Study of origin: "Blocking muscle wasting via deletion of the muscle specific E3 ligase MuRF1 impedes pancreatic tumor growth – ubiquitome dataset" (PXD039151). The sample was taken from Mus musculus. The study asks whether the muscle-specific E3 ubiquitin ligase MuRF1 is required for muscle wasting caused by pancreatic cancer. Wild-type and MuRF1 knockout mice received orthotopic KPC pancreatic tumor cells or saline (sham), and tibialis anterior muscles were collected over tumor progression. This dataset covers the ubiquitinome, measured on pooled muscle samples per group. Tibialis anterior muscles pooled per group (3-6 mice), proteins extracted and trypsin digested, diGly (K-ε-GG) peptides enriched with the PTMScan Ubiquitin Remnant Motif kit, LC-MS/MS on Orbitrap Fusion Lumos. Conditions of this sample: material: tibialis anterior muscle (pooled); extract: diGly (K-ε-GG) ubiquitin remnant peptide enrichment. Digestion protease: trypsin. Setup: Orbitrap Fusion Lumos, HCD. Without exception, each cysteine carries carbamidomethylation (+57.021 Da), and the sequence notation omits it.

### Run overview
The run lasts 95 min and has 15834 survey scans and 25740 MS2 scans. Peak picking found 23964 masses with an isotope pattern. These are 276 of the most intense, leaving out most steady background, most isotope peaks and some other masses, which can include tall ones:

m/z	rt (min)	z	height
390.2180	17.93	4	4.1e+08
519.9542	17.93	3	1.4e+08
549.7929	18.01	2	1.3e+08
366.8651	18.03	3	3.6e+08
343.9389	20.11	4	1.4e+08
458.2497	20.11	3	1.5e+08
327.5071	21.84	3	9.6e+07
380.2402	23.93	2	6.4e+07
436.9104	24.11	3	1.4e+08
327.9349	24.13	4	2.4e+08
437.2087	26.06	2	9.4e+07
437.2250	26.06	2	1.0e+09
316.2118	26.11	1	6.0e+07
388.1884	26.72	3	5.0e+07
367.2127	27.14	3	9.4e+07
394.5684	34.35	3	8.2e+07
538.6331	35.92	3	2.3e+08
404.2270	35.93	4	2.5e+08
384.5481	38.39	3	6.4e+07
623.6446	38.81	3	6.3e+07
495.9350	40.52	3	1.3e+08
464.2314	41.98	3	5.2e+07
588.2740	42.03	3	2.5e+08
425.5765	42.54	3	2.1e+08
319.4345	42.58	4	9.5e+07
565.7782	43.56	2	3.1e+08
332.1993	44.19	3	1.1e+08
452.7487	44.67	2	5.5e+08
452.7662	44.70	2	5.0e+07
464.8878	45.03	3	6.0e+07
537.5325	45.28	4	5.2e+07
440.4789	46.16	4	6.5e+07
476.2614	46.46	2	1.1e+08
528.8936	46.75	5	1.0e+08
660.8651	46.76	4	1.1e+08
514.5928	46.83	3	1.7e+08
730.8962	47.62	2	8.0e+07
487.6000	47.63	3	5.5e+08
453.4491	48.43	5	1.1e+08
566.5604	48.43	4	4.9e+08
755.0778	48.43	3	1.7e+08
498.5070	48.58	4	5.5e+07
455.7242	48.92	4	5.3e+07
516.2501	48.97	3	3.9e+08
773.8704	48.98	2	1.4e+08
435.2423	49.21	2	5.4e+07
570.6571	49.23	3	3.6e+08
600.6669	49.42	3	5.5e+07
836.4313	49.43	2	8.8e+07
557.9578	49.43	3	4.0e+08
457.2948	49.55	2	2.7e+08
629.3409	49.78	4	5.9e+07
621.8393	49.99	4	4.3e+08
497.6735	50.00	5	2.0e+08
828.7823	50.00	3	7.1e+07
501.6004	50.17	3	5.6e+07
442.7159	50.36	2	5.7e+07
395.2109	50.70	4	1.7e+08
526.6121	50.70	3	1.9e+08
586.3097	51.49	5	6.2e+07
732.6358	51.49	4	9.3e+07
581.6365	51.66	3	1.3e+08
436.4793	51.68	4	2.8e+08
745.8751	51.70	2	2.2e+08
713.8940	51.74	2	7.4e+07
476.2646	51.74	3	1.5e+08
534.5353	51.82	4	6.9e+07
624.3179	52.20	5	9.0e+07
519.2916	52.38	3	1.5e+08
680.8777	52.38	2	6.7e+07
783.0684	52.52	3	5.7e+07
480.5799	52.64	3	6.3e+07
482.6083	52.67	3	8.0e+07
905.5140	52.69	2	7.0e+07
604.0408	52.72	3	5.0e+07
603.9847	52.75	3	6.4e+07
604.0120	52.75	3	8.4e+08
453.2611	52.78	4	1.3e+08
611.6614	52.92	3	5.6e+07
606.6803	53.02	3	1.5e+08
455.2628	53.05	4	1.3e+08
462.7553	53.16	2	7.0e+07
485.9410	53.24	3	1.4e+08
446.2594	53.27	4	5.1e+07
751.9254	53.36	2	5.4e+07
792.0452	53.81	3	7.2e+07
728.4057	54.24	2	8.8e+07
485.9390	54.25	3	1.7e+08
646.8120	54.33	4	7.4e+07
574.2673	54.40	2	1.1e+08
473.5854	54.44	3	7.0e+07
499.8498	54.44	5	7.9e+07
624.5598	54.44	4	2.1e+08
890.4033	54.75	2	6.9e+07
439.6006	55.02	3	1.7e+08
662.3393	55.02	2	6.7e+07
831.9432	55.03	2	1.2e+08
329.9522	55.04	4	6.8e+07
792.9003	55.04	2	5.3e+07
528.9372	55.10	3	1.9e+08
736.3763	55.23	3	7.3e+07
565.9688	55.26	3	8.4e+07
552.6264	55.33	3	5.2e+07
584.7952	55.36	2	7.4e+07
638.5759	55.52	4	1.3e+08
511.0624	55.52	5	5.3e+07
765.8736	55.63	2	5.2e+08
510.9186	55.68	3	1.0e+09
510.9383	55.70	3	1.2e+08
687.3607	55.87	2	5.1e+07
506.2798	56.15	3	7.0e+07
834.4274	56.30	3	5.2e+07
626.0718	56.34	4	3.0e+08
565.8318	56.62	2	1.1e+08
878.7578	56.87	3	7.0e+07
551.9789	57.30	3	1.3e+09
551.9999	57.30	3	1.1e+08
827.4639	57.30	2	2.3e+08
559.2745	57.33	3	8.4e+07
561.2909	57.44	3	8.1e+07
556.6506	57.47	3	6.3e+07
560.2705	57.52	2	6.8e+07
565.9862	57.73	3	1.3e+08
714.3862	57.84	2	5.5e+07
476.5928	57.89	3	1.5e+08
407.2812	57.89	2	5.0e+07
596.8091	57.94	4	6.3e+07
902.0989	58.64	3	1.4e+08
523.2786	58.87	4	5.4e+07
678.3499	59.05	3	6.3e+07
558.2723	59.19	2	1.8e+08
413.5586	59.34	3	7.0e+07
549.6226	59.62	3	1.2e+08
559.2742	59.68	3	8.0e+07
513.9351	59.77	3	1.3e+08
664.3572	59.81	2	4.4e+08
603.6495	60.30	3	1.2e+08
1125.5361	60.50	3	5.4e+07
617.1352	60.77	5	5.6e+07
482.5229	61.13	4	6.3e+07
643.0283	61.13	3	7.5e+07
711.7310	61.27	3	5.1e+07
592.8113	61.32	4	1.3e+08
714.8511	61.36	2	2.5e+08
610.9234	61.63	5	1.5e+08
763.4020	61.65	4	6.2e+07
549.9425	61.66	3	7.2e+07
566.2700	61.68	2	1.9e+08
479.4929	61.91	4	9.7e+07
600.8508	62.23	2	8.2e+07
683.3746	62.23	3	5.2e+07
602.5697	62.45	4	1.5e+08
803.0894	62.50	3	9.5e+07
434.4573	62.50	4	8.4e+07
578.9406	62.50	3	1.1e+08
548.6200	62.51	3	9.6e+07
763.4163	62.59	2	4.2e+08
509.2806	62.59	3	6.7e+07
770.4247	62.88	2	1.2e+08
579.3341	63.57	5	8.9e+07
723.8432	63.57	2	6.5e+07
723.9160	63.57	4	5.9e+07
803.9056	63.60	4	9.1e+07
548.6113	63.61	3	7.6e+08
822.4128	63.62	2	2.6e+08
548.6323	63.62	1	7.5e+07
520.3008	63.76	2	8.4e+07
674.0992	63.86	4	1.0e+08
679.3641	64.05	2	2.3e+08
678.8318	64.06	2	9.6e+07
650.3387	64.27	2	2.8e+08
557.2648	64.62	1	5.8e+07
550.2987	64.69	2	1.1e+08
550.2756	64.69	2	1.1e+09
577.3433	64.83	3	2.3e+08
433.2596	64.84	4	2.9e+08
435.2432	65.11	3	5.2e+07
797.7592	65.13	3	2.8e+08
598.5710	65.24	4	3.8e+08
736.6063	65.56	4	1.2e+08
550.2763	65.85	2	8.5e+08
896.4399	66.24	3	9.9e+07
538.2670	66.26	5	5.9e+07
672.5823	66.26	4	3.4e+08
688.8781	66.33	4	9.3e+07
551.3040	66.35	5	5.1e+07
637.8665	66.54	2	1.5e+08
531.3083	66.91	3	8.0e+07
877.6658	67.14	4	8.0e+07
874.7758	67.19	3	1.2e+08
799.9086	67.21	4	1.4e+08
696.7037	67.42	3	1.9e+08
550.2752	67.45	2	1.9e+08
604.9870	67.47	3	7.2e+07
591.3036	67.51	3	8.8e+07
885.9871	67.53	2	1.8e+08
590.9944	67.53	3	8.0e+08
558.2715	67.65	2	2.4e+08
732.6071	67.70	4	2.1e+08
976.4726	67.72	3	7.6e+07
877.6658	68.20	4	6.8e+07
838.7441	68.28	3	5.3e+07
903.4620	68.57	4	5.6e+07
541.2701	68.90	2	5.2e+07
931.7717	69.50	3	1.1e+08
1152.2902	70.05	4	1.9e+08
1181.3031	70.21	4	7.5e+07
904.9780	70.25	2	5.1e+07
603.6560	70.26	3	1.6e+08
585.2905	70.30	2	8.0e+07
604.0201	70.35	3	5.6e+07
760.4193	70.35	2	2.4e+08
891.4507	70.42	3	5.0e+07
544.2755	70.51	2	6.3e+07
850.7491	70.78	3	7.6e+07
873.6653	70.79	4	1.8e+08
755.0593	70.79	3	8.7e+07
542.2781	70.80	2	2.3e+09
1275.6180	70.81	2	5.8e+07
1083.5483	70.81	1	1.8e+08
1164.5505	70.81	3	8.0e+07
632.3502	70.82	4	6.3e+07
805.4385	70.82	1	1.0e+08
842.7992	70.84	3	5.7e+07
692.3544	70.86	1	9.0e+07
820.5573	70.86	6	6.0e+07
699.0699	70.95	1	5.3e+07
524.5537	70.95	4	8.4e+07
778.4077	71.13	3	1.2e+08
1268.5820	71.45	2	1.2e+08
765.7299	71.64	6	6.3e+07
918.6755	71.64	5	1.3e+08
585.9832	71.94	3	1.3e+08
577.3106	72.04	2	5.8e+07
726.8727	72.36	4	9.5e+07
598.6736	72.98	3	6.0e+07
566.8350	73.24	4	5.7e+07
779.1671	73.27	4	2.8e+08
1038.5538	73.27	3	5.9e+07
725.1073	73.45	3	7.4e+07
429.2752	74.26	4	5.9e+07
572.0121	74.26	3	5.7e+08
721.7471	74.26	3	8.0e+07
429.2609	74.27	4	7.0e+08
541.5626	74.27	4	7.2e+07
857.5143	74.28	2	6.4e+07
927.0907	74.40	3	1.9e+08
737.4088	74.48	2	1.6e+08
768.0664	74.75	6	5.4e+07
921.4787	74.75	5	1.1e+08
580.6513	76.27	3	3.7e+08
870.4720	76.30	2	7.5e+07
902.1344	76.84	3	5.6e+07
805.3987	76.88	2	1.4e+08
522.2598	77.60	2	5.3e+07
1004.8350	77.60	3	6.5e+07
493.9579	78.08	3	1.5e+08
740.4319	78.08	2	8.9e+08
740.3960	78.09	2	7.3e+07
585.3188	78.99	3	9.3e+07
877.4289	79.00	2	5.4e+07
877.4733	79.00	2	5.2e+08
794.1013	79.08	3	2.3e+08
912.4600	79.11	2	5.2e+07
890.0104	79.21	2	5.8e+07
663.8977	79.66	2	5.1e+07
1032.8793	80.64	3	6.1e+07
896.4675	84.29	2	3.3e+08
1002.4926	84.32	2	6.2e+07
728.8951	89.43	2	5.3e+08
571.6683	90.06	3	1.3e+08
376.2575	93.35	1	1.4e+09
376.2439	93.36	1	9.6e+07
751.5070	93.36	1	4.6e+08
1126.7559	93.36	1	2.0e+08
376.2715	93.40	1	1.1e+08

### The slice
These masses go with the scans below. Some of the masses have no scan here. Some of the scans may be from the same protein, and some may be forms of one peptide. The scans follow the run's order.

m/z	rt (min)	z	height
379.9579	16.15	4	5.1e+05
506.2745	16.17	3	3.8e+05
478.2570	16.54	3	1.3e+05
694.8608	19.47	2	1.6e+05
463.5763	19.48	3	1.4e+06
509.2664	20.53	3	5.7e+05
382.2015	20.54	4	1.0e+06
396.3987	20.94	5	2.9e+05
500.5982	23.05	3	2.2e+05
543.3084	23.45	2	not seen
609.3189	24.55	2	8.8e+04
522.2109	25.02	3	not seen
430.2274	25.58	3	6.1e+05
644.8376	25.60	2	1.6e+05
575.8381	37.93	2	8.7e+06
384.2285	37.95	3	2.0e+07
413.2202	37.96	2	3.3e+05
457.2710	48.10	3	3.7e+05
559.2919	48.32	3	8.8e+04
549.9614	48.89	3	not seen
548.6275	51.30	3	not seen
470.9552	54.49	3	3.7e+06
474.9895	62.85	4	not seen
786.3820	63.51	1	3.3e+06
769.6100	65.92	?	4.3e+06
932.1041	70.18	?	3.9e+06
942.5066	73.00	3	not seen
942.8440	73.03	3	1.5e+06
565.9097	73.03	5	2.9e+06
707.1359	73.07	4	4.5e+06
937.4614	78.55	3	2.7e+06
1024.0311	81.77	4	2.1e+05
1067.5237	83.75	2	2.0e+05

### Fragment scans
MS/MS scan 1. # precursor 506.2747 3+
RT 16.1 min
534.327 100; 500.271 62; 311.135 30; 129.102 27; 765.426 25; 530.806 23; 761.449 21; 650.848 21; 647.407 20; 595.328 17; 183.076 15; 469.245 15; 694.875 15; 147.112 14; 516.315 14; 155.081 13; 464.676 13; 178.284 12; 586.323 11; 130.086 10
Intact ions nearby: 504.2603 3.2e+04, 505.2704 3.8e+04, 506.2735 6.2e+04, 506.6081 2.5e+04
Rank 1: QAQEGK(gg)NIGTTKK (prob. 99%)
Protein: Adenylosuccinate synthetase isozyme 1 (Adss1, P28650)
Peaks accounted for: y1-H2O at 129.10, y1-NH3 at 130.09, y1 at 147.11, b2-NH3 at 183.08, b3-NH3 at 311.14, prec-H2O+++ at 500.27, y5-H2O at 516.32, y9++ at 530.81, y5 at 534.33, y10-H2O++ at 586.32, y10++ at 595.33, y6 at 647.41, y11-NH3++ at 650.85, y12++ at 694.88, y7 at 761.45

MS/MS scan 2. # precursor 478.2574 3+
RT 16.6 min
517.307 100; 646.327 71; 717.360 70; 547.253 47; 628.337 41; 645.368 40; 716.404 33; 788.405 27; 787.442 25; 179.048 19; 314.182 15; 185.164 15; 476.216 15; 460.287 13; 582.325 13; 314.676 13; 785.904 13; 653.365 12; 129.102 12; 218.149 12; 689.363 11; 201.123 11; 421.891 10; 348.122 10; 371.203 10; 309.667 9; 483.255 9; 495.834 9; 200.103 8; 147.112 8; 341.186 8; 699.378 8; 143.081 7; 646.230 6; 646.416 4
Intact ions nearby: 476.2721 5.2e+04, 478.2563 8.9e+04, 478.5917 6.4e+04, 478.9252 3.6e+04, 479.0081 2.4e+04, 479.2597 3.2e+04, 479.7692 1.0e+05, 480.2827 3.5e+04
Rank 1: KAM(ox)EAVAAQGK(gg)AK (prob. 99%)
Protein: Phosphoglycerate mutase 2 (Pgam2, O70250)
Peaks accounted for: y1-H2O at 129.10, int AA at 143.08, y1 at 147.11, int AQ at 200.10, y2-NH3 at 201.12, y2 at 218.15, int K(gg)A at 314.18, y5-NH3++ at 314.68, int AM(ox)E at 348.12, int GK(gg)A at 371.20, y3 at 460.29, b4 at 476.22, b5-CH4SO at 483.26, y4 at 517.31, b5 at 547.25, b6-CH4SO at 582.33, y5-NH3 at 628.34, y5 at 645.37, b6 at 646.33, b7-CH4SO at 653.37, a7 at 689.36, y6-NH3 at 699.38, y6 at 716.40, b7 at 717.36, y7 at 787.44, b8 at 788.41

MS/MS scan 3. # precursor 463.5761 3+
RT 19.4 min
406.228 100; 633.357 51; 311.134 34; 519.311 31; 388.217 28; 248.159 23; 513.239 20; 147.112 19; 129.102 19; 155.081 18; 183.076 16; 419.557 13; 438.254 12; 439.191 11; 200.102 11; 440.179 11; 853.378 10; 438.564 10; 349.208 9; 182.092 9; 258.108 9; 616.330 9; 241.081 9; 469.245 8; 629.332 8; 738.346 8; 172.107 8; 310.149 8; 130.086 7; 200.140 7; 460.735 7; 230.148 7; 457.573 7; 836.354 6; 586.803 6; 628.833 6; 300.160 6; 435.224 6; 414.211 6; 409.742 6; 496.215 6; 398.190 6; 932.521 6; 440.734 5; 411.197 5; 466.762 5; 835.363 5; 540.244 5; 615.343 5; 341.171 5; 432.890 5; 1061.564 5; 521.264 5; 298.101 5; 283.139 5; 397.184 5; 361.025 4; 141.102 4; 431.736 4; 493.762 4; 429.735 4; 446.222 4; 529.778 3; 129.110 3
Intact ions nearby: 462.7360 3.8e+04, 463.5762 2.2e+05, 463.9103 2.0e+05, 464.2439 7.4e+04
Against scan 1, this peptide measures about 128.10 Da lighter. The peaks in common include that scan's y1. Moved by the same mass, divided by the ion's charge: that scan's y5 to 406.23 (y4 here), y6 to 519.31 (y5 here), y7 to 633.36 (y6 here), y9++ to 466.76 (y8++ here).
Rank 1: QAQEGK(gg)NIGTTK (prob. 99%)
Protein: Adenylosuccinate synthetase isozyme 1 (Adss1, P28650)
Peaks accounted for: y1-H2O at 129.10, y1-NH3 at 130.09, y1 at 147.11, a2 at 172.11, b2-H2O at 182.09, b2-NH3 at 183.08, b2 at 200.10, y2-H2O at 230.15, y2 at 248.16, int QE at 258.11, b3-H2O at 310.15, b3-NH3 at 311.13, y3 at 349.21, y4-H2O at 388.22, y4 at 406.23, int GK(gg)N at 414.21, y7-NH3++ at 429.74, y7++ at 438.25, b4-H2O at 439.19, b4-NH3 at 440.18, prec-H2O+++ at 457.57, y8++ at 466.76, b5-H2O at 496.22, y5 at 519.31, y10-NH3++ at 586.80, y6-H2O at 615.34, y6-NH3 at 616.33, y6 at 633.36, b6-H2O at 738.35, b7-NH3 at 853.38, y8 at 932.52, y9 at 1061.56

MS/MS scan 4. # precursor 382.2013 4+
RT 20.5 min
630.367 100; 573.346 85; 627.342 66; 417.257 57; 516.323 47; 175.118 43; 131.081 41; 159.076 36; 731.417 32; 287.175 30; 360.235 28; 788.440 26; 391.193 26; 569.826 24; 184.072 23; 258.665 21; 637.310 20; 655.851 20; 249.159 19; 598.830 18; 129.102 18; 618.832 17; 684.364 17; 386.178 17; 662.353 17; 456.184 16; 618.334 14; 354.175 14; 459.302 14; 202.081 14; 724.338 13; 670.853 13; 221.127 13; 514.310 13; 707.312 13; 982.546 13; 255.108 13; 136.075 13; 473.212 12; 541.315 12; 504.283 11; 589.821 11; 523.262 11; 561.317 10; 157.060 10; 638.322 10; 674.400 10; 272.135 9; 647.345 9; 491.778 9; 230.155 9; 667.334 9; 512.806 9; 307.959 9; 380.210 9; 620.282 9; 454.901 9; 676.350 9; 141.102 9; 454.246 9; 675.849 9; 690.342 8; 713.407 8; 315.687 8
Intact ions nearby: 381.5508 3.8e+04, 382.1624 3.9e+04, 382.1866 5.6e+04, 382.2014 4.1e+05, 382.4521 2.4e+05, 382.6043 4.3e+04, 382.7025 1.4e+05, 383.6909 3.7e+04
Rank 1: ASNDRPPGTGGVK(gg)R (prob. 99%)
Protein: Adenylosuccinate synthetase isozyme 1 (Adss1, P28650)
Peaks accounted for: a2 at 131.08, b2 at 159.08, y1 at 175.12, int SN-H2O at 184.07, int SN at 202.08, b3-H2O at 255.11, y3++ at 258.67, int DR at 272.14, y4++ at 287.18, y5++ at 315.69, int NDR at 386.18, y2 at 417.26, int SNDR at 473.21, y9++ at 491.78, y3 at 516.32, y10-NH3++ at 561.32, y10++ at 569.83, y4 at 573.35, y11-H2O++ at 618.33, y11-NH3++ at 618.83, y11++ at 627.34, y5 at 630.37, b13-H2O++ at 667.33, y12-NH3++ at 675.85, b13++ at 676.35, y12++ at 684.36, y6-H2O at 713.41, y6 at 731.42, y7 at 788.44, y9 at 982.55

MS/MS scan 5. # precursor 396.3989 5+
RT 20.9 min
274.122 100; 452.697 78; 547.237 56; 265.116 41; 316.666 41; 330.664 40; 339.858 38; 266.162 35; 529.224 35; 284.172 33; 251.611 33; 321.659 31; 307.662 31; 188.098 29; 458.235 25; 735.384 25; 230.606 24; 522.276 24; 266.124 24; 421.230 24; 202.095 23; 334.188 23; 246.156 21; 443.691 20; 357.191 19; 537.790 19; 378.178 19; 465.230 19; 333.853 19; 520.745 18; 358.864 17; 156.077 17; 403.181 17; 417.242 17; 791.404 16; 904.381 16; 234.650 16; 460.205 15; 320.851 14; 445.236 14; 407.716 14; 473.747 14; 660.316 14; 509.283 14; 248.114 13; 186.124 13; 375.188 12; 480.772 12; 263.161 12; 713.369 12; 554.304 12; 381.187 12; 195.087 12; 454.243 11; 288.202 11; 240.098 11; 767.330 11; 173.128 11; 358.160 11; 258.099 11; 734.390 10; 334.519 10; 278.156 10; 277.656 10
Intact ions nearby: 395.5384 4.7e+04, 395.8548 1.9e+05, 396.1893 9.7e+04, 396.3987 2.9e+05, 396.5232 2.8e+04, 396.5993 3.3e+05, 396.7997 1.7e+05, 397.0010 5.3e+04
Rank 1: HGAHGSLEDPK(gg)NVTHHK (prob. 99%)
Protein: Ubiquitin-associated domain-containing protein 1 (Ubac1, Q8VDI7)
Peaks accounted for: b2 at 195.09, b4++ at 202.10, b5++ at 230.61, b3-H2O at 248.11, b6-H2O++ at 265.12, b3 at 266.12, y2-H2O at 266.16, b6++ at 274.12, y2 at 284.17, b7-H2O++ at 321.66, b7++ at 330.66, int LED at 358.16, y8+++ at 358.86, a4 at 375.19, b4 at 403.18, y3 at 421.23, b9-H2O++ at 443.69, b9++ at 452.70, int PK(gg)N at 454.24, b5 at 460.21, y4 at 522.28, b6-H2O at 529.22, y8++ at 537.79, b6 at 547.24, b7 at 660.32, y6 at 735.38, b9 at 904.38

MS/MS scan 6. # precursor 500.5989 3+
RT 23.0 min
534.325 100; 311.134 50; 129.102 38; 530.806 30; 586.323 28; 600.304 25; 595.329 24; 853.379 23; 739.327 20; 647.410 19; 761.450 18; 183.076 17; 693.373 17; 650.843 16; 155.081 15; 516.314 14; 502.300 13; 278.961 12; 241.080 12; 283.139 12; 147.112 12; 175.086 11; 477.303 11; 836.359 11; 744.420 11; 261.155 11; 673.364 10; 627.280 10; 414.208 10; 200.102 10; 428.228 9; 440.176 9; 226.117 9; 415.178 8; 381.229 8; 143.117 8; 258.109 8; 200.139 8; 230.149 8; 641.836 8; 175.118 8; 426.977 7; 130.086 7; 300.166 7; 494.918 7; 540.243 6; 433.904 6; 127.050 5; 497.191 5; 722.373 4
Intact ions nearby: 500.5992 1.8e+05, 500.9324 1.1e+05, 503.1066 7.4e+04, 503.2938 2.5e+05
Relative to scan 1, this peptide measures about 17.03 Da lighter. Recurring here: scan 1's y1, y5, y6, y7, y9++ and y10++.
Rank 1: (pyro)-QAQEGK(gg)NIGTTKK (prob. 99%)
Protein: Adenylosuccinate synthetase isozyme 1 (Adss1, P28650)
Peaks accounted for: y1-H2O at 129.10, y1-NH3 at 130.09, y1 at 147.11, a2 at 155.08, b2 at 183.08, int AQ at 200.10, y4-H2O++ at 230.15, int QE at 258.11, a3 at 283.14, int GK(gg) at 300.17, b3 at 311.13, y7++ at 381.23, int GK(gg)N at 414.21, b4 at 440.18, y4 at 477.30, prec-NH3+++ at 494.92, b5 at 497.19, y8++ at 502.30, y5-H2O at 516.31, y9++ at 530.81, y5 at 534.33, y10-H2O++ at 586.32, y10++ at 595.33, y6 at 647.41, y11-NH3++ at 650.84, b6 at 739.33, y7-NH3 at 744.42, y7 at 761.45, b7-NH3 at 836.36, b7 at 853.38

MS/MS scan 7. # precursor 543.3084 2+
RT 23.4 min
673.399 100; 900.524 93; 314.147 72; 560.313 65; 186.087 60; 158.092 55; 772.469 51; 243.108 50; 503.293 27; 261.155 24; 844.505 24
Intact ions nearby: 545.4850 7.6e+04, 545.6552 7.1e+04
Rank 1: NAGAVIGK(gg)GGK (prob. 99%)
Protein: Heterogeneous nuclear ribonucleoprotein K (Hnrnpk, P61979)
Peaks accounted for: a2 at 158.09, b2 at 186.09, b3 at 243.11, y3 at 261.16, b4 at 314.15, y4 at 503.29, y5 at 560.31, y6 at 673.40, y7 at 772.47, y9 at 900.52

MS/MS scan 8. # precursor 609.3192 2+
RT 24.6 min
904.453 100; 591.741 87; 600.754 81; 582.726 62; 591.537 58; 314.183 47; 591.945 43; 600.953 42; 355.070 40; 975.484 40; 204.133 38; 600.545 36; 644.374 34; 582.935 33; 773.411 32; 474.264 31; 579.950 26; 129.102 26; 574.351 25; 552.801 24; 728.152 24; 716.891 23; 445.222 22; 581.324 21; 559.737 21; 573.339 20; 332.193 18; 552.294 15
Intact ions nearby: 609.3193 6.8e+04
Rank 1: K(gg)AMEAVAAQGK (prob. 99%)
Protein: Phosphoglycerate mutase 2 (Pgam2, O70250) (or a close relative)
Peaks accounted for: y1-H2O at 129.10, y2 at 204.13, b2 at 314.18, y3 at 332.19, b3 at 445.22, y5 at 474.26, y6 at 573.34, y7 at 644.37, y8 at 773.41, y9 at 904.45, y10 at 975.48

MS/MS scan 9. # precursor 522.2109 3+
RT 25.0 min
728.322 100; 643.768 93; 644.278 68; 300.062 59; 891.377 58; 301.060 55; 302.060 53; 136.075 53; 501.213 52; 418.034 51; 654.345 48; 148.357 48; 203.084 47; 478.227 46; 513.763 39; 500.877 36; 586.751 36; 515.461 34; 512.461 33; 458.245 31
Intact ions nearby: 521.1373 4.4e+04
Rank 1: M(ox)MNGSHYSYSESR (prob. 50%); or MM(ox)NGSHYSYSESR (prob. 40%)
Protein: Parkinson disease protein 7 homolog (Park7, Q99LX0)
Fragments explained for the first candidate: Y immonium at 136.08, y4 at 478.23, prec-CH4SO+++ at 500.88, prec-CH4SO+++ 13C at 501.21, y10++ at 586.75, y11++ at 643.77, y6 at 728.32, y7 at 891.38

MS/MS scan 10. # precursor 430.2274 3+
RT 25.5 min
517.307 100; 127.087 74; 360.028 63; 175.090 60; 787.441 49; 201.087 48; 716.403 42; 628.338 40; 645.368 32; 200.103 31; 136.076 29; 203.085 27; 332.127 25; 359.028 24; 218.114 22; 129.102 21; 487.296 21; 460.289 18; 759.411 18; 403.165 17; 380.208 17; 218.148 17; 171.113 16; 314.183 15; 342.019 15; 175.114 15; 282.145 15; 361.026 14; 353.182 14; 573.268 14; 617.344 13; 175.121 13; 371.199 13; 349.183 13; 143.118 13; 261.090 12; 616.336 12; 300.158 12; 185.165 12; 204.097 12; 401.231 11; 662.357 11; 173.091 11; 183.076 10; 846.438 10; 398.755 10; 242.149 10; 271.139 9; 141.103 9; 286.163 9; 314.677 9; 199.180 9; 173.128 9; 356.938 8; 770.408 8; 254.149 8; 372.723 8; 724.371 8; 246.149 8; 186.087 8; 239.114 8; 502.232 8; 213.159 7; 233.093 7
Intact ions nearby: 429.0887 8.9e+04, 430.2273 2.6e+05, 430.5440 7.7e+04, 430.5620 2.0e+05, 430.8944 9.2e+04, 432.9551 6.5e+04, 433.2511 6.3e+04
Against scan 2, this peptide measures about 144.09 Da lighter. The peaks in common include that scan's y2, y3, y4, y5, y6 and y7. Shifted by that mass: scan 2's b4 to 332.13 (b3 here), b5 to 403.17 (b4 here), b6 to 502.23 (b5 here), b7 to 573.27 (b6 here).
Rank 1: AMEAVAAQGK(gg)AK (prob. 99%)
Protein: Phosphoglycerate mutase 2 (Pgam2, O70250)
Peaks accounted for: y1-H2O at 129.10, a2 at 175.09, b2 at 203.09, y2 at 218.15, int AVA at 242.15, int AAQ at 271.14, y5-NH3++ at 314.68, b3 at 332.13, b4 at 403.17, y3 at 460.29, b5 at 502.23, y4 at 517.31, b6 at 573.27, y5-NH3 at 628.34, y5 at 645.37, y6 at 716.40, y7-NH3 at 770.41, y7 at 787.44

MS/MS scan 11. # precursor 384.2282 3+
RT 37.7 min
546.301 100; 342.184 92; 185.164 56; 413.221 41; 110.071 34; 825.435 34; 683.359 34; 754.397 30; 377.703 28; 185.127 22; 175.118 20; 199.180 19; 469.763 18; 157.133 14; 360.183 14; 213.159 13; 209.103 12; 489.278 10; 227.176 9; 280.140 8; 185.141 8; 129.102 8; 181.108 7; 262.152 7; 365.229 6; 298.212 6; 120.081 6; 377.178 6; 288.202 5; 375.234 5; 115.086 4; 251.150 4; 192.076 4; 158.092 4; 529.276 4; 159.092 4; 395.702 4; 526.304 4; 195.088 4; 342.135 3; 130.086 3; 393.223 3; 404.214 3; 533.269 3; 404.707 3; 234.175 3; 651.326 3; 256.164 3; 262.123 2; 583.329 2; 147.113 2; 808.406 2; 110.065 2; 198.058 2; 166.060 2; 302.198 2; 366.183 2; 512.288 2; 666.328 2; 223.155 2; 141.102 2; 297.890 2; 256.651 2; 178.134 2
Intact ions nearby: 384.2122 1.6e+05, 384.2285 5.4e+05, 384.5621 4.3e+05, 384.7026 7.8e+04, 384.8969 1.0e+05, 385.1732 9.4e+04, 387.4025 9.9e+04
Rank 1: VLIAAHGNSLR (prob. 99%)
Protein: Phosphoglycerate mutase 2 (Pgam2, O70250) (or a close relative)
Peaks accounted for: H immonium at 110.07, int IA-CO at 157.13, y1-NH3 at 158.09, y1 at 175.12, int AH-CO at 181.11, int IA at 185.13, a2 at 185.16, int HG at 195.09, int LI-CO at 199.18, int AH at 209.10, b2 at 213.16, int LI at 227.18, int IAA at 256.16, int AAH at 280.14, y2 at 288.20, int LIA at 298.21, y6++ at 342.18, y3 at 375.23, y7++ at 377.70, int IAAH at 393.22, y8-H2O++ at 404.21, y8-NH3++ at 404.71, y8++ at 413.22, y9++ at 469.76, y4 at 489.28, y10++ at 526.30, y5-NH3 at 529.28, y5 at 546.30, y6-NH3 at 666.33, y6 at 683.36, y7 at 754.40, y8-NH3 at 808.41, y8 at 825.44

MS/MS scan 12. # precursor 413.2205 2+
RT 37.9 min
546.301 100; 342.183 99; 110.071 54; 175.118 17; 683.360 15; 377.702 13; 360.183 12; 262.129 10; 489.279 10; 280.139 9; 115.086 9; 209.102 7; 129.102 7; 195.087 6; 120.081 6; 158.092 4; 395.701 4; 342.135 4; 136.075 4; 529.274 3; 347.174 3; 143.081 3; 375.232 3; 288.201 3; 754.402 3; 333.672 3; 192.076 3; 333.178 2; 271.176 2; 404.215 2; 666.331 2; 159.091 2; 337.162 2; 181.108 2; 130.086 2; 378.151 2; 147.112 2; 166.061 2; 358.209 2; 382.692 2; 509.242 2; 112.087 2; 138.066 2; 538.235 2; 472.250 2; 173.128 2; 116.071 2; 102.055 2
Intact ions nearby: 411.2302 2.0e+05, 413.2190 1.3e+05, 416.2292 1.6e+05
Against scan 11, this peptide measures about 325.24 Da lighter. The two peak together, so the shorter may have broken off the longer in the ion source. The peaks in common include that scan's y2, y3, y4, y5, y6, y6++, y7 and y7++.
Rank 1: AAHGNSLR (prob. 99%)
Protein: Phosphoglycerate mutase 2 (Pgam2, O70250) (or a close relative)
Peaks accounted for: H immonium at 110.07, R-NH3 immonium at 112.09, a2 at 115.09, b2 at 143.08, y1-NH3 at 158.09, y1 at 175.12, int AH-CO at 181.11, int HG at 195.09, int AH at 209.10, b3-H2O at 262.13, y2-NH3 at 271.18, b3 at 280.14, y2 at 288.20, y6-H2O++ at 333.18, y6-NH3++ at 333.67, b4 at 337.16, y6++ at 342.18, y3-NH3 at 358.21, y3 at 375.23, y7++ at 377.70, prec-H2O++ at 404.22, y4-NH3 at 472.25, y4 at 489.28, y5-NH3 at 529.27, b6 at 538.24, y5 at 546.30, y6-NH3 at 666.33, y6 at 683.36, y7 at 754.40

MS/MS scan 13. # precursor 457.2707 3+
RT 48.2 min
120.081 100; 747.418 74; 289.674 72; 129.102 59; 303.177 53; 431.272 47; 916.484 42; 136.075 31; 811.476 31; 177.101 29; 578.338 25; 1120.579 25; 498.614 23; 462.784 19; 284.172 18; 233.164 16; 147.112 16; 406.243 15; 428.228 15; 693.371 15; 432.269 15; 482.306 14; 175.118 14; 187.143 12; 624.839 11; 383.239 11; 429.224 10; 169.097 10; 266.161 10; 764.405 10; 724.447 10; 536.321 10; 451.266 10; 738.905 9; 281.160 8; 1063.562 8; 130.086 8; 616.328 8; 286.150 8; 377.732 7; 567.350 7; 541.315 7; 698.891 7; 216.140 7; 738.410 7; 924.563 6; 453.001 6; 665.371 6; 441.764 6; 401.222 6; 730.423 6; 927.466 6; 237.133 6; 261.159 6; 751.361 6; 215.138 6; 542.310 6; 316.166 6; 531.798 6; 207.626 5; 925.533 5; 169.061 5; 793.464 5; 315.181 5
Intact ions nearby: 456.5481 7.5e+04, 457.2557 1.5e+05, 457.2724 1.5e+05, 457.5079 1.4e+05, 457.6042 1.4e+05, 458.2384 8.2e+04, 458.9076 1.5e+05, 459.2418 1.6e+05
Rank 1: QGLFLSK(gg)VVHK (prob. 99%)
Protein: Serpin B6 (Serpinb6, Q60854)
Peaks accounted for: F immonium at 120.08, y1-H2O at 129.10, y1-NH3 at 130.09, y1 at 147.11, b2-NH3 at 169.06, y2-H2O at 266.16, b3-H2O at 281.16, y2 at 284.17, y3 at 383.24, y6++ at 406.24, b4-H2O at 428.23, prec-H2O+++ at 451.27, y7++ at 462.78, y4 at 482.31, y8++ at 536.32, b5-H2O at 541.32, y5 at 724.45, y6-H2O at 793.46, y6 at 811.48, y7 at 924.56
Probably co-isolated: KGFPSRILYADFKQR, charge 4, m/z 457.26; its peaks: y1 at 175.12, y2 at 303.18, y3 at 431.27, y4 at 578.34, y5 at 693.37, y6 at 764.41, y7 at 927.47

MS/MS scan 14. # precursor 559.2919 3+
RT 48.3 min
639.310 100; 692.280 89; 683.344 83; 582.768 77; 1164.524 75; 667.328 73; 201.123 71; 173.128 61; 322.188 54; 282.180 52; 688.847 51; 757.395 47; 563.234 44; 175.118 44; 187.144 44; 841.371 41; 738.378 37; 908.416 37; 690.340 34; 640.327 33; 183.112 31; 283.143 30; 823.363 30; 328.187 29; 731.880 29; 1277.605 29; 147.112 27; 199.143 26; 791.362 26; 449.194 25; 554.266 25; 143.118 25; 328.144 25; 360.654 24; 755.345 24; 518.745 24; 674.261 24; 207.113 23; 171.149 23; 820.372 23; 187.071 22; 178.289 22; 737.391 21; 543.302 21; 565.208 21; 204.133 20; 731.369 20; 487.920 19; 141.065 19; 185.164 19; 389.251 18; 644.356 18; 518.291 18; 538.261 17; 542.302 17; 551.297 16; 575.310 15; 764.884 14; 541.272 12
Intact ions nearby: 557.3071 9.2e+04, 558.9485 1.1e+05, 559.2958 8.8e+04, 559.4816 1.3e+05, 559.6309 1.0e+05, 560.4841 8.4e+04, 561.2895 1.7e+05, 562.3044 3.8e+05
Rank 1: VTVVLGAQW(diox)GDEGKGK (prob. 90%)
Protein: Adenylosuccinate synthetase isozyme 1 (Adss1, P28650) (or a close relative)
Peaks accounted for: y1 at 147.11, a2 at 173.13, b2-H2O at 183.11, b2 at 201.12, y2 at 204.13, b3-H2O at 282.18, y4 at 389.25, y5 at 518.29, y9++ at 518.75, y10++ at 554.27, y11++ at 582.77, y12++ at 639.31, y13++ at 688.85, y7 at 690.34, y14++ at 738.38, y8 at 908.42, y11 at 1164.52, y12 at 1277.61

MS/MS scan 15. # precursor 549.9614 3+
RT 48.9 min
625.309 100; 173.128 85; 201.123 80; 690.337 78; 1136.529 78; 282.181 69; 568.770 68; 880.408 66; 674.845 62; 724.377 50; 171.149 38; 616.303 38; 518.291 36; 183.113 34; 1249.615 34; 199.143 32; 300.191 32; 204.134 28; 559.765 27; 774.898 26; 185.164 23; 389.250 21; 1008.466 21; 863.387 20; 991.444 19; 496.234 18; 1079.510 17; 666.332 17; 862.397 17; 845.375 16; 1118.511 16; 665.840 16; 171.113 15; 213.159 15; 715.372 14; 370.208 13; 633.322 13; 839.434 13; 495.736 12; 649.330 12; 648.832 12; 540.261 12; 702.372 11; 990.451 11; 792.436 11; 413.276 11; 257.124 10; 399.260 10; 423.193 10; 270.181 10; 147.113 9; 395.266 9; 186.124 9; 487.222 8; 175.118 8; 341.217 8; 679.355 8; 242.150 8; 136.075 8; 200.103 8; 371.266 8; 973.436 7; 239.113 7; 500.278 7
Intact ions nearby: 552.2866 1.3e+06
Against scan 14, the neutral mass is about 27.99 Da lighter. Recurring here: scan 14's b2, y1, y2, y4, y5 and y7. Shifted by that mass, divided by the ion's charge: that scan's y8 to 880.41, y10++ to 540.26, y11 to 1136.53, y11++ to 568.77, y12 to 1249.62.
Rank 1: VTVVLGAQW(kyn)GDEGKGK (prob. 90%)
Protein: Adenylosuccinate synthetase isozyme 1 (Adss1, P28650) (or a close relative)
Peaks accounted for: y1 at 147.11, int LG at 171.11, int VV-CO at 171.15, a2 at 173.13, b2-H2O at 183.11, int VL-CO at 185.16, y2-H2O at 186.12, int VV at 199.14, int AQ at 200.10, b2 at 201.12, y2 at 204.13, int VL at 213.16, int LGA at 242.15, int GAQ at 257.12, int VLG at 270.18, b3-H2O at 282.18, b3 at 300.19, int VLGA at 341.22, int LGAQ at 370.21, a4 at 371.27, y4 at 389.25, b4 at 399.26, int TVVL at 413.28, y9-H2O++ at 495.74, y9-NH3++ at 496.23, y5-H2O at 500.28, y5 at 518.29, y10++ at 540.26, y11-H2O++ at 559.77, y11++ at 568.77, y12++ at 625.31, y6 at 633.32, y13-H2O++ at 665.84, y13-NH3++ at 666.33, y13++ at 674.85, y7 at 690.34, y14-H2O++ at 715.37, y14++ at 724.38, y15++ at 774.90, y8-H2O at 862.40, y8-NH3 at 863.39, y8 at 880.41, y9-H2O at 990.45, y9-NH3 at 991.44, y9 at 1008.47, y10 at 1079.51, y11-H2O at 1118.51, y11 at 1136.53, y12 at 1249.62

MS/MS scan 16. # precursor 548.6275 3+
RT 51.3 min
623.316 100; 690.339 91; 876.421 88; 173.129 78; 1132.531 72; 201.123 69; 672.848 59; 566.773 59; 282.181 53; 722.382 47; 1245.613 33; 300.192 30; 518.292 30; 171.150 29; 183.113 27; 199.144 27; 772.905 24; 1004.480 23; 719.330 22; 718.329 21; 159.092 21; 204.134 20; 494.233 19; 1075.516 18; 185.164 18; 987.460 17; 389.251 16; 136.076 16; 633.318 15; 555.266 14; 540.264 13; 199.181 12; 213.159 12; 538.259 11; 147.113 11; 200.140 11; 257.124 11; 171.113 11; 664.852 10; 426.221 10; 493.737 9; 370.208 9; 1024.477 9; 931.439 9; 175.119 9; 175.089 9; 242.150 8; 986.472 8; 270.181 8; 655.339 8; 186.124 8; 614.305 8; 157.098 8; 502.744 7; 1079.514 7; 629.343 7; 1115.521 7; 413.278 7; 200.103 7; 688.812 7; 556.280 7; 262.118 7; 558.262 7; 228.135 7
Against scan 15, the neutral mass is about 4.00 Da lighter. Shared peaks include that scan's b2, b3, y1, y2, y4, y5, y6 and y7. Moved by the same mass, divided by the ion's charge: scan 15's y8 to 876.42, y9 to 1004.48, y10 to 1075.52, y10++ to 538.26, y11 to 1132.53.
Rank 1: VTVVLGAQWGDEGKGK (prob. 99%)
Protein: Adenylosuccinate synthetase isozyme 1 (Adss1, P28650) (or a close relative)
Peaks accounted for: y1 at 147.11, W immonium at 159.09, int LG at 171.11, int VV-CO at 171.15, a2 at 173.13, b2-H2O at 183.11, int VL-CO at 185.16, y2-H2O at 186.12, int VV at 199.14, int AQ at 200.10, b2 at 201.12, y2 at 204.13, int VL at 213.16, int LGA at 242.15, int GAQ at 257.12, int VLG at 270.18, b3-H2O at 282.18, b3 at 300.19, int LGAQ at 370.21, y4 at 389.25, int TVVL at 413.28, y9-H2O++ at 493.74, y9-NH3++ at 494.23, y9++ at 502.74, y5 at 518.29, y10++ at 538.26, y11-NH3++ at 558.26, y11++ at 566.77, y12-H2O++ at 614.31, y12++ at 623.32, y6 at 633.32, y13++ at 672.85, y7 at 690.34, y14++ at 722.38, y15++ at 772.91, y8 at 876.42, y9-H2O at 986.47, y9-NH3 at 987.46, y9 at 1004.48, y10 at 1075.52, y11 at 1132.53, y12 at 1245.61

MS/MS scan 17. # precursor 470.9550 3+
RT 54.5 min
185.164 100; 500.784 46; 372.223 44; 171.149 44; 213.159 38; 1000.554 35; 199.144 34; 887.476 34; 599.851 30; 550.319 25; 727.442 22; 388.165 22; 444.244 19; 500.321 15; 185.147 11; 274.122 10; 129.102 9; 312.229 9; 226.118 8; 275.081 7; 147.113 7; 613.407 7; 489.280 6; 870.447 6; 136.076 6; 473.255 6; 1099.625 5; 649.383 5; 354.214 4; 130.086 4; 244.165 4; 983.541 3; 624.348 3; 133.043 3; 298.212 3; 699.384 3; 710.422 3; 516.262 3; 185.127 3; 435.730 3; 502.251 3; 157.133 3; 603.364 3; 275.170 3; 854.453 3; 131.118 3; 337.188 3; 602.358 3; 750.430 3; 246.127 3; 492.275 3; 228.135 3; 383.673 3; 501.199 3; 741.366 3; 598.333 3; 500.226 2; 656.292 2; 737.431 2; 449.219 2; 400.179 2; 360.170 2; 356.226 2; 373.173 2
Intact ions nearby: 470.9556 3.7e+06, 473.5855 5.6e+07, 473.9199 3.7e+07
Rank 1: LVVVLCNLKPQK (prob. 99%)
Protein: Tyrosine--tRNA ligase, cytoplasmic (Yars1, Q91WQ3)
Peaks accounted for: y1-H2O at 129.10, y1-NH3 at 130.09, C(cam) immonium at 133.04, y1 at 147.11, int VV-CO at 171.15, a2 at 185.16, int VV at 199.14, b2 at 213.16, int PQ at 226.12, int NL at 228.14, int LC-CO at 246.13, int LC at 274.12, int CN at 275.08, y2 at 275.17, int VVV at 298.21, b3 at 312.23, y3-H2O at 354.21, int NLK at 356.23, y3 at 372.22, int LCN at 388.17, y7-NH3++ at 435.73, y7++ at 444.24, y8-NH3++ at 492.28, y4 at 500.32, y8++ at 500.78, int CNLK at 516.26, y9++ at 550.32, y10++ at 599.85, y5 at 613.41, y11++ at 649.38, y6-NH3 at 710.42, y6 at 727.44, y7-NH3 at 870.45, y7 at 887.48, y8-NH3 at 983.54, y8 at 1000.55, y9 at 1099.63

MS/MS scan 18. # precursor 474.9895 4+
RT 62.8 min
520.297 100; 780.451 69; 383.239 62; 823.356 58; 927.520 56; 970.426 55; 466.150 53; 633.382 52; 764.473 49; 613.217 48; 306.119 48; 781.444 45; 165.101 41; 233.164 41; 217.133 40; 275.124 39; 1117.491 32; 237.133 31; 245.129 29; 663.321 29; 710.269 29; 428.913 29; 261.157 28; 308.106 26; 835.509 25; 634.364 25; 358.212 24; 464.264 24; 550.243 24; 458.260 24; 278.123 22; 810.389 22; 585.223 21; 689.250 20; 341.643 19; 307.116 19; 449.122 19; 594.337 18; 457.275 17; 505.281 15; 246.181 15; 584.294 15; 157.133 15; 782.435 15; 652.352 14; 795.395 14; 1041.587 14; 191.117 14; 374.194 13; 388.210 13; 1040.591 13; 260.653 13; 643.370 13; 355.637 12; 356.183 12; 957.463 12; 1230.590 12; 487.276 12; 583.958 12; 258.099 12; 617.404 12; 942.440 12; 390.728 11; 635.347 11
Rank 1: FCAD(-h2o)HPFLFFIHHVK (prob. 85%); or another sequence or form (prob. 15%)
Protein: Serpin B6 (Serpinb6, Q60854)
Peaks accounted for: int PF-CO at 217.13, int FL-CO at 233.16, int HV at 237.13, int PF at 245.13, y2 at 246.18, y4++ at 260.65, int FL at 261.16, int HH at 275.12, int AD(-h2o)H at 306.12, b5++ at 307.12, b2 at 308.11, b6++ at 355.64, int PFL at 358.21, int HHV at 374.19, y3 at 383.24, int IHH at 388.21, y6++ at 390.73, y10+++ at 428.91, y7++ at 464.26, int CAD(-h2o)H at 466.15, int IHHV at 487.28, int PFLF at 505.28, y4 at 520.30, b9-H2O++ at 550.24, y14+++ at 583.96, y14+++ 13C at 584.29, a5 at 585.22, y9++ at 594.34, b5 at 613.22, y5 at 633.38, int PFLFF at 652.35, b6 at 710.27, y6 at 780.45, y7 at 927.52, b8 at 970.43, y8 at 1040.59, y8 13C at 1041.59, b9 at 1117.49

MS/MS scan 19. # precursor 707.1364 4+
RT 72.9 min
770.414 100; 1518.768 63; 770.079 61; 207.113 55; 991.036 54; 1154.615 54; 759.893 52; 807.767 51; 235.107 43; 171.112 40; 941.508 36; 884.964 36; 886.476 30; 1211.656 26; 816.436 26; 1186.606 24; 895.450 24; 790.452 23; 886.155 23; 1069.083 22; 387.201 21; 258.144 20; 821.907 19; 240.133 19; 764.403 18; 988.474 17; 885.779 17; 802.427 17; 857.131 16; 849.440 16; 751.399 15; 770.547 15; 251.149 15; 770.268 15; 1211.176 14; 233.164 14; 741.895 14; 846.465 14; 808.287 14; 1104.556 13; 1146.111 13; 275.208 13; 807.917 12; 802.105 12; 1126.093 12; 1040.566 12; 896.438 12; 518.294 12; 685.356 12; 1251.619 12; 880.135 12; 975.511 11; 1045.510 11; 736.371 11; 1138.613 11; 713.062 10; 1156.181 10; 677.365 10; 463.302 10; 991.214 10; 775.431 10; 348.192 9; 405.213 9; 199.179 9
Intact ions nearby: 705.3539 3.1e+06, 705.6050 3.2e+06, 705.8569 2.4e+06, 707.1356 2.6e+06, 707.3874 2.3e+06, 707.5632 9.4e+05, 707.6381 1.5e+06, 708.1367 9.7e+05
Rank 1: AVSFIGNGVVIHLPGLFEEAEKNEKK (prob. 99%)
Protein: Adenylosuccinate synthetase isozyme 1 (Adss1, P28650)
Peaks accounted for: b2 at 171.11, int SF-CO at 207.11, int SF at 235.11, b3-H2O at 240.13, int IH at 251.15, b3 at 258.14, y2 at 275.21, int SFI at 348.19, b4-H2O at 387.20, b4 at 405.21, int VIHL at 463.30, b5 at 518.29, y19+++ at 713.06, y13++ at 759.89, b22+++ at 770.08, b22+++ 13C at 770.41, y6 at 775.43, y22+++ at 807.77, y14-NH3++ at 807.92, y14++ at 816.44, y7 at 846.47, y15++ at 884.96, y16++ at 941.51, y8 at 975.51, y17++ at 991.04, y18++ at 1040.57, y19++ at 1069.08, y9 at 1104.56, y20++ at 1126.09, b22-NH3++ at 1146.11, b22++ at 1154.62, y22++ at 1211.18, b23++ at 1211.66, y10 at 1251.62, y13 at 1518.77

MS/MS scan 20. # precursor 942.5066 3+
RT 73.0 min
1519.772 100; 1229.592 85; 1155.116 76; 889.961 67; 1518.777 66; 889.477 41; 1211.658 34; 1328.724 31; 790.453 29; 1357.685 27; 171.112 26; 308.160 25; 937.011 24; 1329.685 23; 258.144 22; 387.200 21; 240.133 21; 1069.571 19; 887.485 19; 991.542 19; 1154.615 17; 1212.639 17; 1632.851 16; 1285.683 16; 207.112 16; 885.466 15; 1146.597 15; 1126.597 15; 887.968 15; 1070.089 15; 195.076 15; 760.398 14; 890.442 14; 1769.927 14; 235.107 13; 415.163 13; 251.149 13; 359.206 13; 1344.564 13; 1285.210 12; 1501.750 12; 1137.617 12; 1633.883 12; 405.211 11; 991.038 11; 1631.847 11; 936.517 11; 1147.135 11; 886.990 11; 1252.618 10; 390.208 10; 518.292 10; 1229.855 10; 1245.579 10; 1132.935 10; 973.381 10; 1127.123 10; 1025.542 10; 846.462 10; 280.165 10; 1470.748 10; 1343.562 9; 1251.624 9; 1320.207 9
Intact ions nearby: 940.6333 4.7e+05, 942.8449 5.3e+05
The same neutral mass as scan 19, at another charge and at about the same time. Shared peaks include scan 19's b3, b4, b5, b22++, y7, y10, y13 and y17++.
Rank 1: AVSFIGNGVVIHLPGLFEEAEKNEKK (prob. 90%)
Protein: Adenylosuccinate synthetase isozyme 1 (Adss1, P28650)
Peaks accounted for: b2 at 171.11, b3-H2O at 240.13, b3 at 258.14, b4-H2O at 387.20, b4 at 405.21, b5 at 518.29, y7 at 846.46, y17++ at 991.04, y17++ 13C at 991.54, b22++ at 1154.62, y10 at 1251.62, y10 13C at 1252.62, y13-NH3 at 1501.75, y13 at 1518.78, y13 13C at 1519.77, y14 at 1631.85, y14 13C at 1632.85

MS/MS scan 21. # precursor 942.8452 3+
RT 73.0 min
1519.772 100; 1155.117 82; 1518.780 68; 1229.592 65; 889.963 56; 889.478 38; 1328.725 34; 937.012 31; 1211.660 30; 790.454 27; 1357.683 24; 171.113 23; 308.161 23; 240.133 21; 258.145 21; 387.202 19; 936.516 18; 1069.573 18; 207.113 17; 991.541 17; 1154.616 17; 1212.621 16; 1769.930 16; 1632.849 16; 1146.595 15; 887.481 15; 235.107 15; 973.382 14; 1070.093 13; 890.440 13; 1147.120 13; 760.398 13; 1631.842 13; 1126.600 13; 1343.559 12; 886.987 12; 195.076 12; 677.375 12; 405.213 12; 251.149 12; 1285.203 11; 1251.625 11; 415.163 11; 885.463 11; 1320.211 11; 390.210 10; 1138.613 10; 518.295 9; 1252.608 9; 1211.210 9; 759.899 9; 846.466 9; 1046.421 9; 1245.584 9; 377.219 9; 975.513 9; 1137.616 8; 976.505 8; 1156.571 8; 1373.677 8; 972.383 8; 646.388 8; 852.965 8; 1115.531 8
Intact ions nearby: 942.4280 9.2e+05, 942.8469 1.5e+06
Rank 1: not identified

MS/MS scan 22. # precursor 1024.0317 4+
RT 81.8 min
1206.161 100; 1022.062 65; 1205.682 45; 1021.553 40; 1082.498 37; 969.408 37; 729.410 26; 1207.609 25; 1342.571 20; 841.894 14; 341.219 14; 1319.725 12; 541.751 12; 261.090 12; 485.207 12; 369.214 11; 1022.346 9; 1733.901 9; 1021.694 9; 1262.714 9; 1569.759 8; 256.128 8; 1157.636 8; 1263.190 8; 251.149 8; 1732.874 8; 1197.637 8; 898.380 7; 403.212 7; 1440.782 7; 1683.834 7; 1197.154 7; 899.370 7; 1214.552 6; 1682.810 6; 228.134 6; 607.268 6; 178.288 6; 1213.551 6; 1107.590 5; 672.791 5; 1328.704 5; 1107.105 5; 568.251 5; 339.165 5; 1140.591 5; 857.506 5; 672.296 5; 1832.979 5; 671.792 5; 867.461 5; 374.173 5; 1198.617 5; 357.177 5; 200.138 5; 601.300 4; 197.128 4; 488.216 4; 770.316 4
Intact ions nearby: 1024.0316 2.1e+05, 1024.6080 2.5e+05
Rank 1: HLEGMSDQAIMELNLPTGIPIVYELDQ(deam)NLKPTKPMR (prob. 50%); or HLEGMSDQAIMELNLPTGIPIVYELDQN(deam)LKPTKPMR (prob. 40%); or another sequence or form (prob. 10%)
Protein: Phosphoglycerate mutase 2 (Pgam2, O70250)
Fragments explained for the first candidate: int LN-CO at 200.14, int LN at 228.13, b2 at 251.15, int PTG at 256.13, int ME at 261.09, int ELN-H2O at 339.17, int LNL at 341.22, int ELN at 357.18, int LPTG at 369.21, int IME at 374.17, y3 at 403.21, b9++ at 485.21, int MELN at 488.22, b10++ at 541.75, b5 at 568.25, b11++ at 607.27, b12++ at 671.79, b12++ 13C at 672.30, b12++ 13C2 at 672.79, y6 at 729.41, b7 at 770.32, b15++ at 841.89, y7 at 857.51, y14++ at 867.46, b8 at 898.38, b9 at 969.41, y17++ at 1022.06, b10 at 1082.50, y19++ at 1107.11, y20++ at 1157.64, y21-H2O++ at 1197.15, y21-NH3++ at 1197.64, y21++ at 1206.16, b11 at 1213.55, b11 13C at 1214.55, y22++ at 1262.71, y23++ at 1319.73, y11 at 1328.70, b12 at 1342.57, y25++ at 1440.78, b15 at 1682.81, y14 at 1733.90, y15 at 1832.98

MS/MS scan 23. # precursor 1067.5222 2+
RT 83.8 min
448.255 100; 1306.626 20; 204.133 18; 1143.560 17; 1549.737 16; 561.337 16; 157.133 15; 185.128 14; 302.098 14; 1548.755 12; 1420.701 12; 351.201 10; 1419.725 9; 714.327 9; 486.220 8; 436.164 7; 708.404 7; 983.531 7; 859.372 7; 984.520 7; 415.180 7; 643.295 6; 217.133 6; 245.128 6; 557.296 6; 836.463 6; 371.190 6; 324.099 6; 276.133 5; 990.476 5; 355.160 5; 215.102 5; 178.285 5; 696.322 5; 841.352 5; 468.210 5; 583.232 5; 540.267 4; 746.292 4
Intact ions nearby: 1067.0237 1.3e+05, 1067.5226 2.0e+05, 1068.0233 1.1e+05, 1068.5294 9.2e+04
Rank 1: ALADDVELYCFQFLPFGK via the M+1 peak (prob. 90%)
Protein: Carnitine O-palmitoyltransferase 1, muscle isoform (Cpt1b, Q924X2)
Peaks accounted for: a2 at 157.13, b2 at 185.13, y2 at 204.13, int DV at 215.10, int PF-CO at 217.13, int PF at 245.13, int FQ at 276.13, int ADD at 302.10, int YC at 324.10, y3 at 351.20, b4 at 371.19, int LADD at 415.18, int CFQ at 436.16, y4 at 448.26, b5-H2O at 468.21, b5 at 486.22, y5 at 561.34, int CFQF at 583.23, b7-H2O at 696.32, y6 at 708.40, b7 at 714.33, y7 at 836.46, y8 at 983.53, b9 at 990.48, y9 at 1143.56, y10 at 1306.63, y12 at 1548.76

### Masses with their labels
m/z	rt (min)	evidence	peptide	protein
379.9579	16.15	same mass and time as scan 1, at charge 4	QAQEGK(gg)NIGTTKK	Adss1
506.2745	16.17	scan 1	QAQEGK(gg)NIGTTKK	Adss1
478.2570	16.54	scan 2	KAM(ox)EAVAAQGK(gg)AK	Pgam2
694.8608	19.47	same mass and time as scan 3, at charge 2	QAQEGK(gg)NIGTTK	Adss1
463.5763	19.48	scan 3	QAQEGK(gg)NIGTTK	Adss1
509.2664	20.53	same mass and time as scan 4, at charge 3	ASNDRPPGTGGVK(gg)R	Adss1
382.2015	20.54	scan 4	ASNDRPPGTGGVK(gg)R	Adss1
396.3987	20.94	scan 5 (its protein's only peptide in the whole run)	HGAHGSLEDPK(gg)NVTHHK	Ubac1 (rests on one peptide)
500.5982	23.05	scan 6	(pyro)-QAQEGK(gg)NIGTTKK	Adss1
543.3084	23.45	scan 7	NAGAVIGK(gg)GGK	Hnrnpk
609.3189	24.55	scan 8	K(gg)AMEAVAAQGK	Pgam2 (or a close relative)
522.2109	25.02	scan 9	M(ox)MNGSHYSYSESR (site uncertain)	Park7
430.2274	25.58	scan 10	AMEAVAAQGK(gg)AK	Pgam2
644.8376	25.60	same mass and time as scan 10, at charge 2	AMEAVAAQGK(gg)AK	Pgam2
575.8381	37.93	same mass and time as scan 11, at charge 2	VLIAAHGNSLR	Pgam2 (or a close relative)
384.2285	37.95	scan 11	VLIAAHGNSLR	Pgam2 (or a close relative)
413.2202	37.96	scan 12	AAHGNSLR	Pgam2 (or a close relative)
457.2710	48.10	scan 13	QGLFLSK(gg)VVHK	Serpinb6
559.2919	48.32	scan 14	VTVVLGAQW(diox)GDEGKGK	Adss1 (or a close relative)
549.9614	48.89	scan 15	VTVVLGAQW(kyn)GDEGKGK	Adss1 (or a close relative)
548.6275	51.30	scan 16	VTVVLGAQWGDEGKGK	Adss1 (or a close relative)
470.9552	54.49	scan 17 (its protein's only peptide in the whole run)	LVVVLCNLKPQK	Yars1 (rests on one peptide)
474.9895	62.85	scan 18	FCAD(-h2o)HPFLFFIHHVK	Serpinb6
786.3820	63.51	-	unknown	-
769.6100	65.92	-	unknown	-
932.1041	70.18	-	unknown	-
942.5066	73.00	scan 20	AVSFIGNGVVIHLPGLFEEAEKNEKK	Adss1
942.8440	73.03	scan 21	unknown	-
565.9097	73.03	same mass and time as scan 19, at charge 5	AVSFIGNGVVIHLPGLFEEAEKNEKK	Adss1
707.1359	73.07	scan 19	AVSFIGNGVVIHLPGLFEEAEKNEKK	Adss1
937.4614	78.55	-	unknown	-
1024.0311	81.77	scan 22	HLEGMSDQAIMELNLPTGIPIVYELDQ(deam)NLKPTKPMR (site uncertain)	Pgam2
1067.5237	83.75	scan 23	ALADDVELYCFQFLPFGK via the M+1 peak	Cpt1b

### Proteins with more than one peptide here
- Scans 1, 3, 4, 6, 14, 15, 16, 19 and 20: 5 peptides of Adenylosuccinate synthetase isozyme 1 (Adss1, P28650). These scans cover residues 6-19, 33-48, 94-119 and 153-165 of its 457 residues. 1 of the peptides could also come from a close relative.
- Scans 2, 8, 10, 11, 12 and 22: 6 peptides of Phosphoglycerate mutase 2 (Pgam2, O70250). These scans cover residues 181-191, 196-231 and 241-253 of its 253 residues. 3 of the peptides could also come from a close relative.
- Scans 13 and 18: 2 peptides of Serpin B6 (Serpinb6, Q60854). These scans cover residues 310-320 and 351-365 of its 378 residues.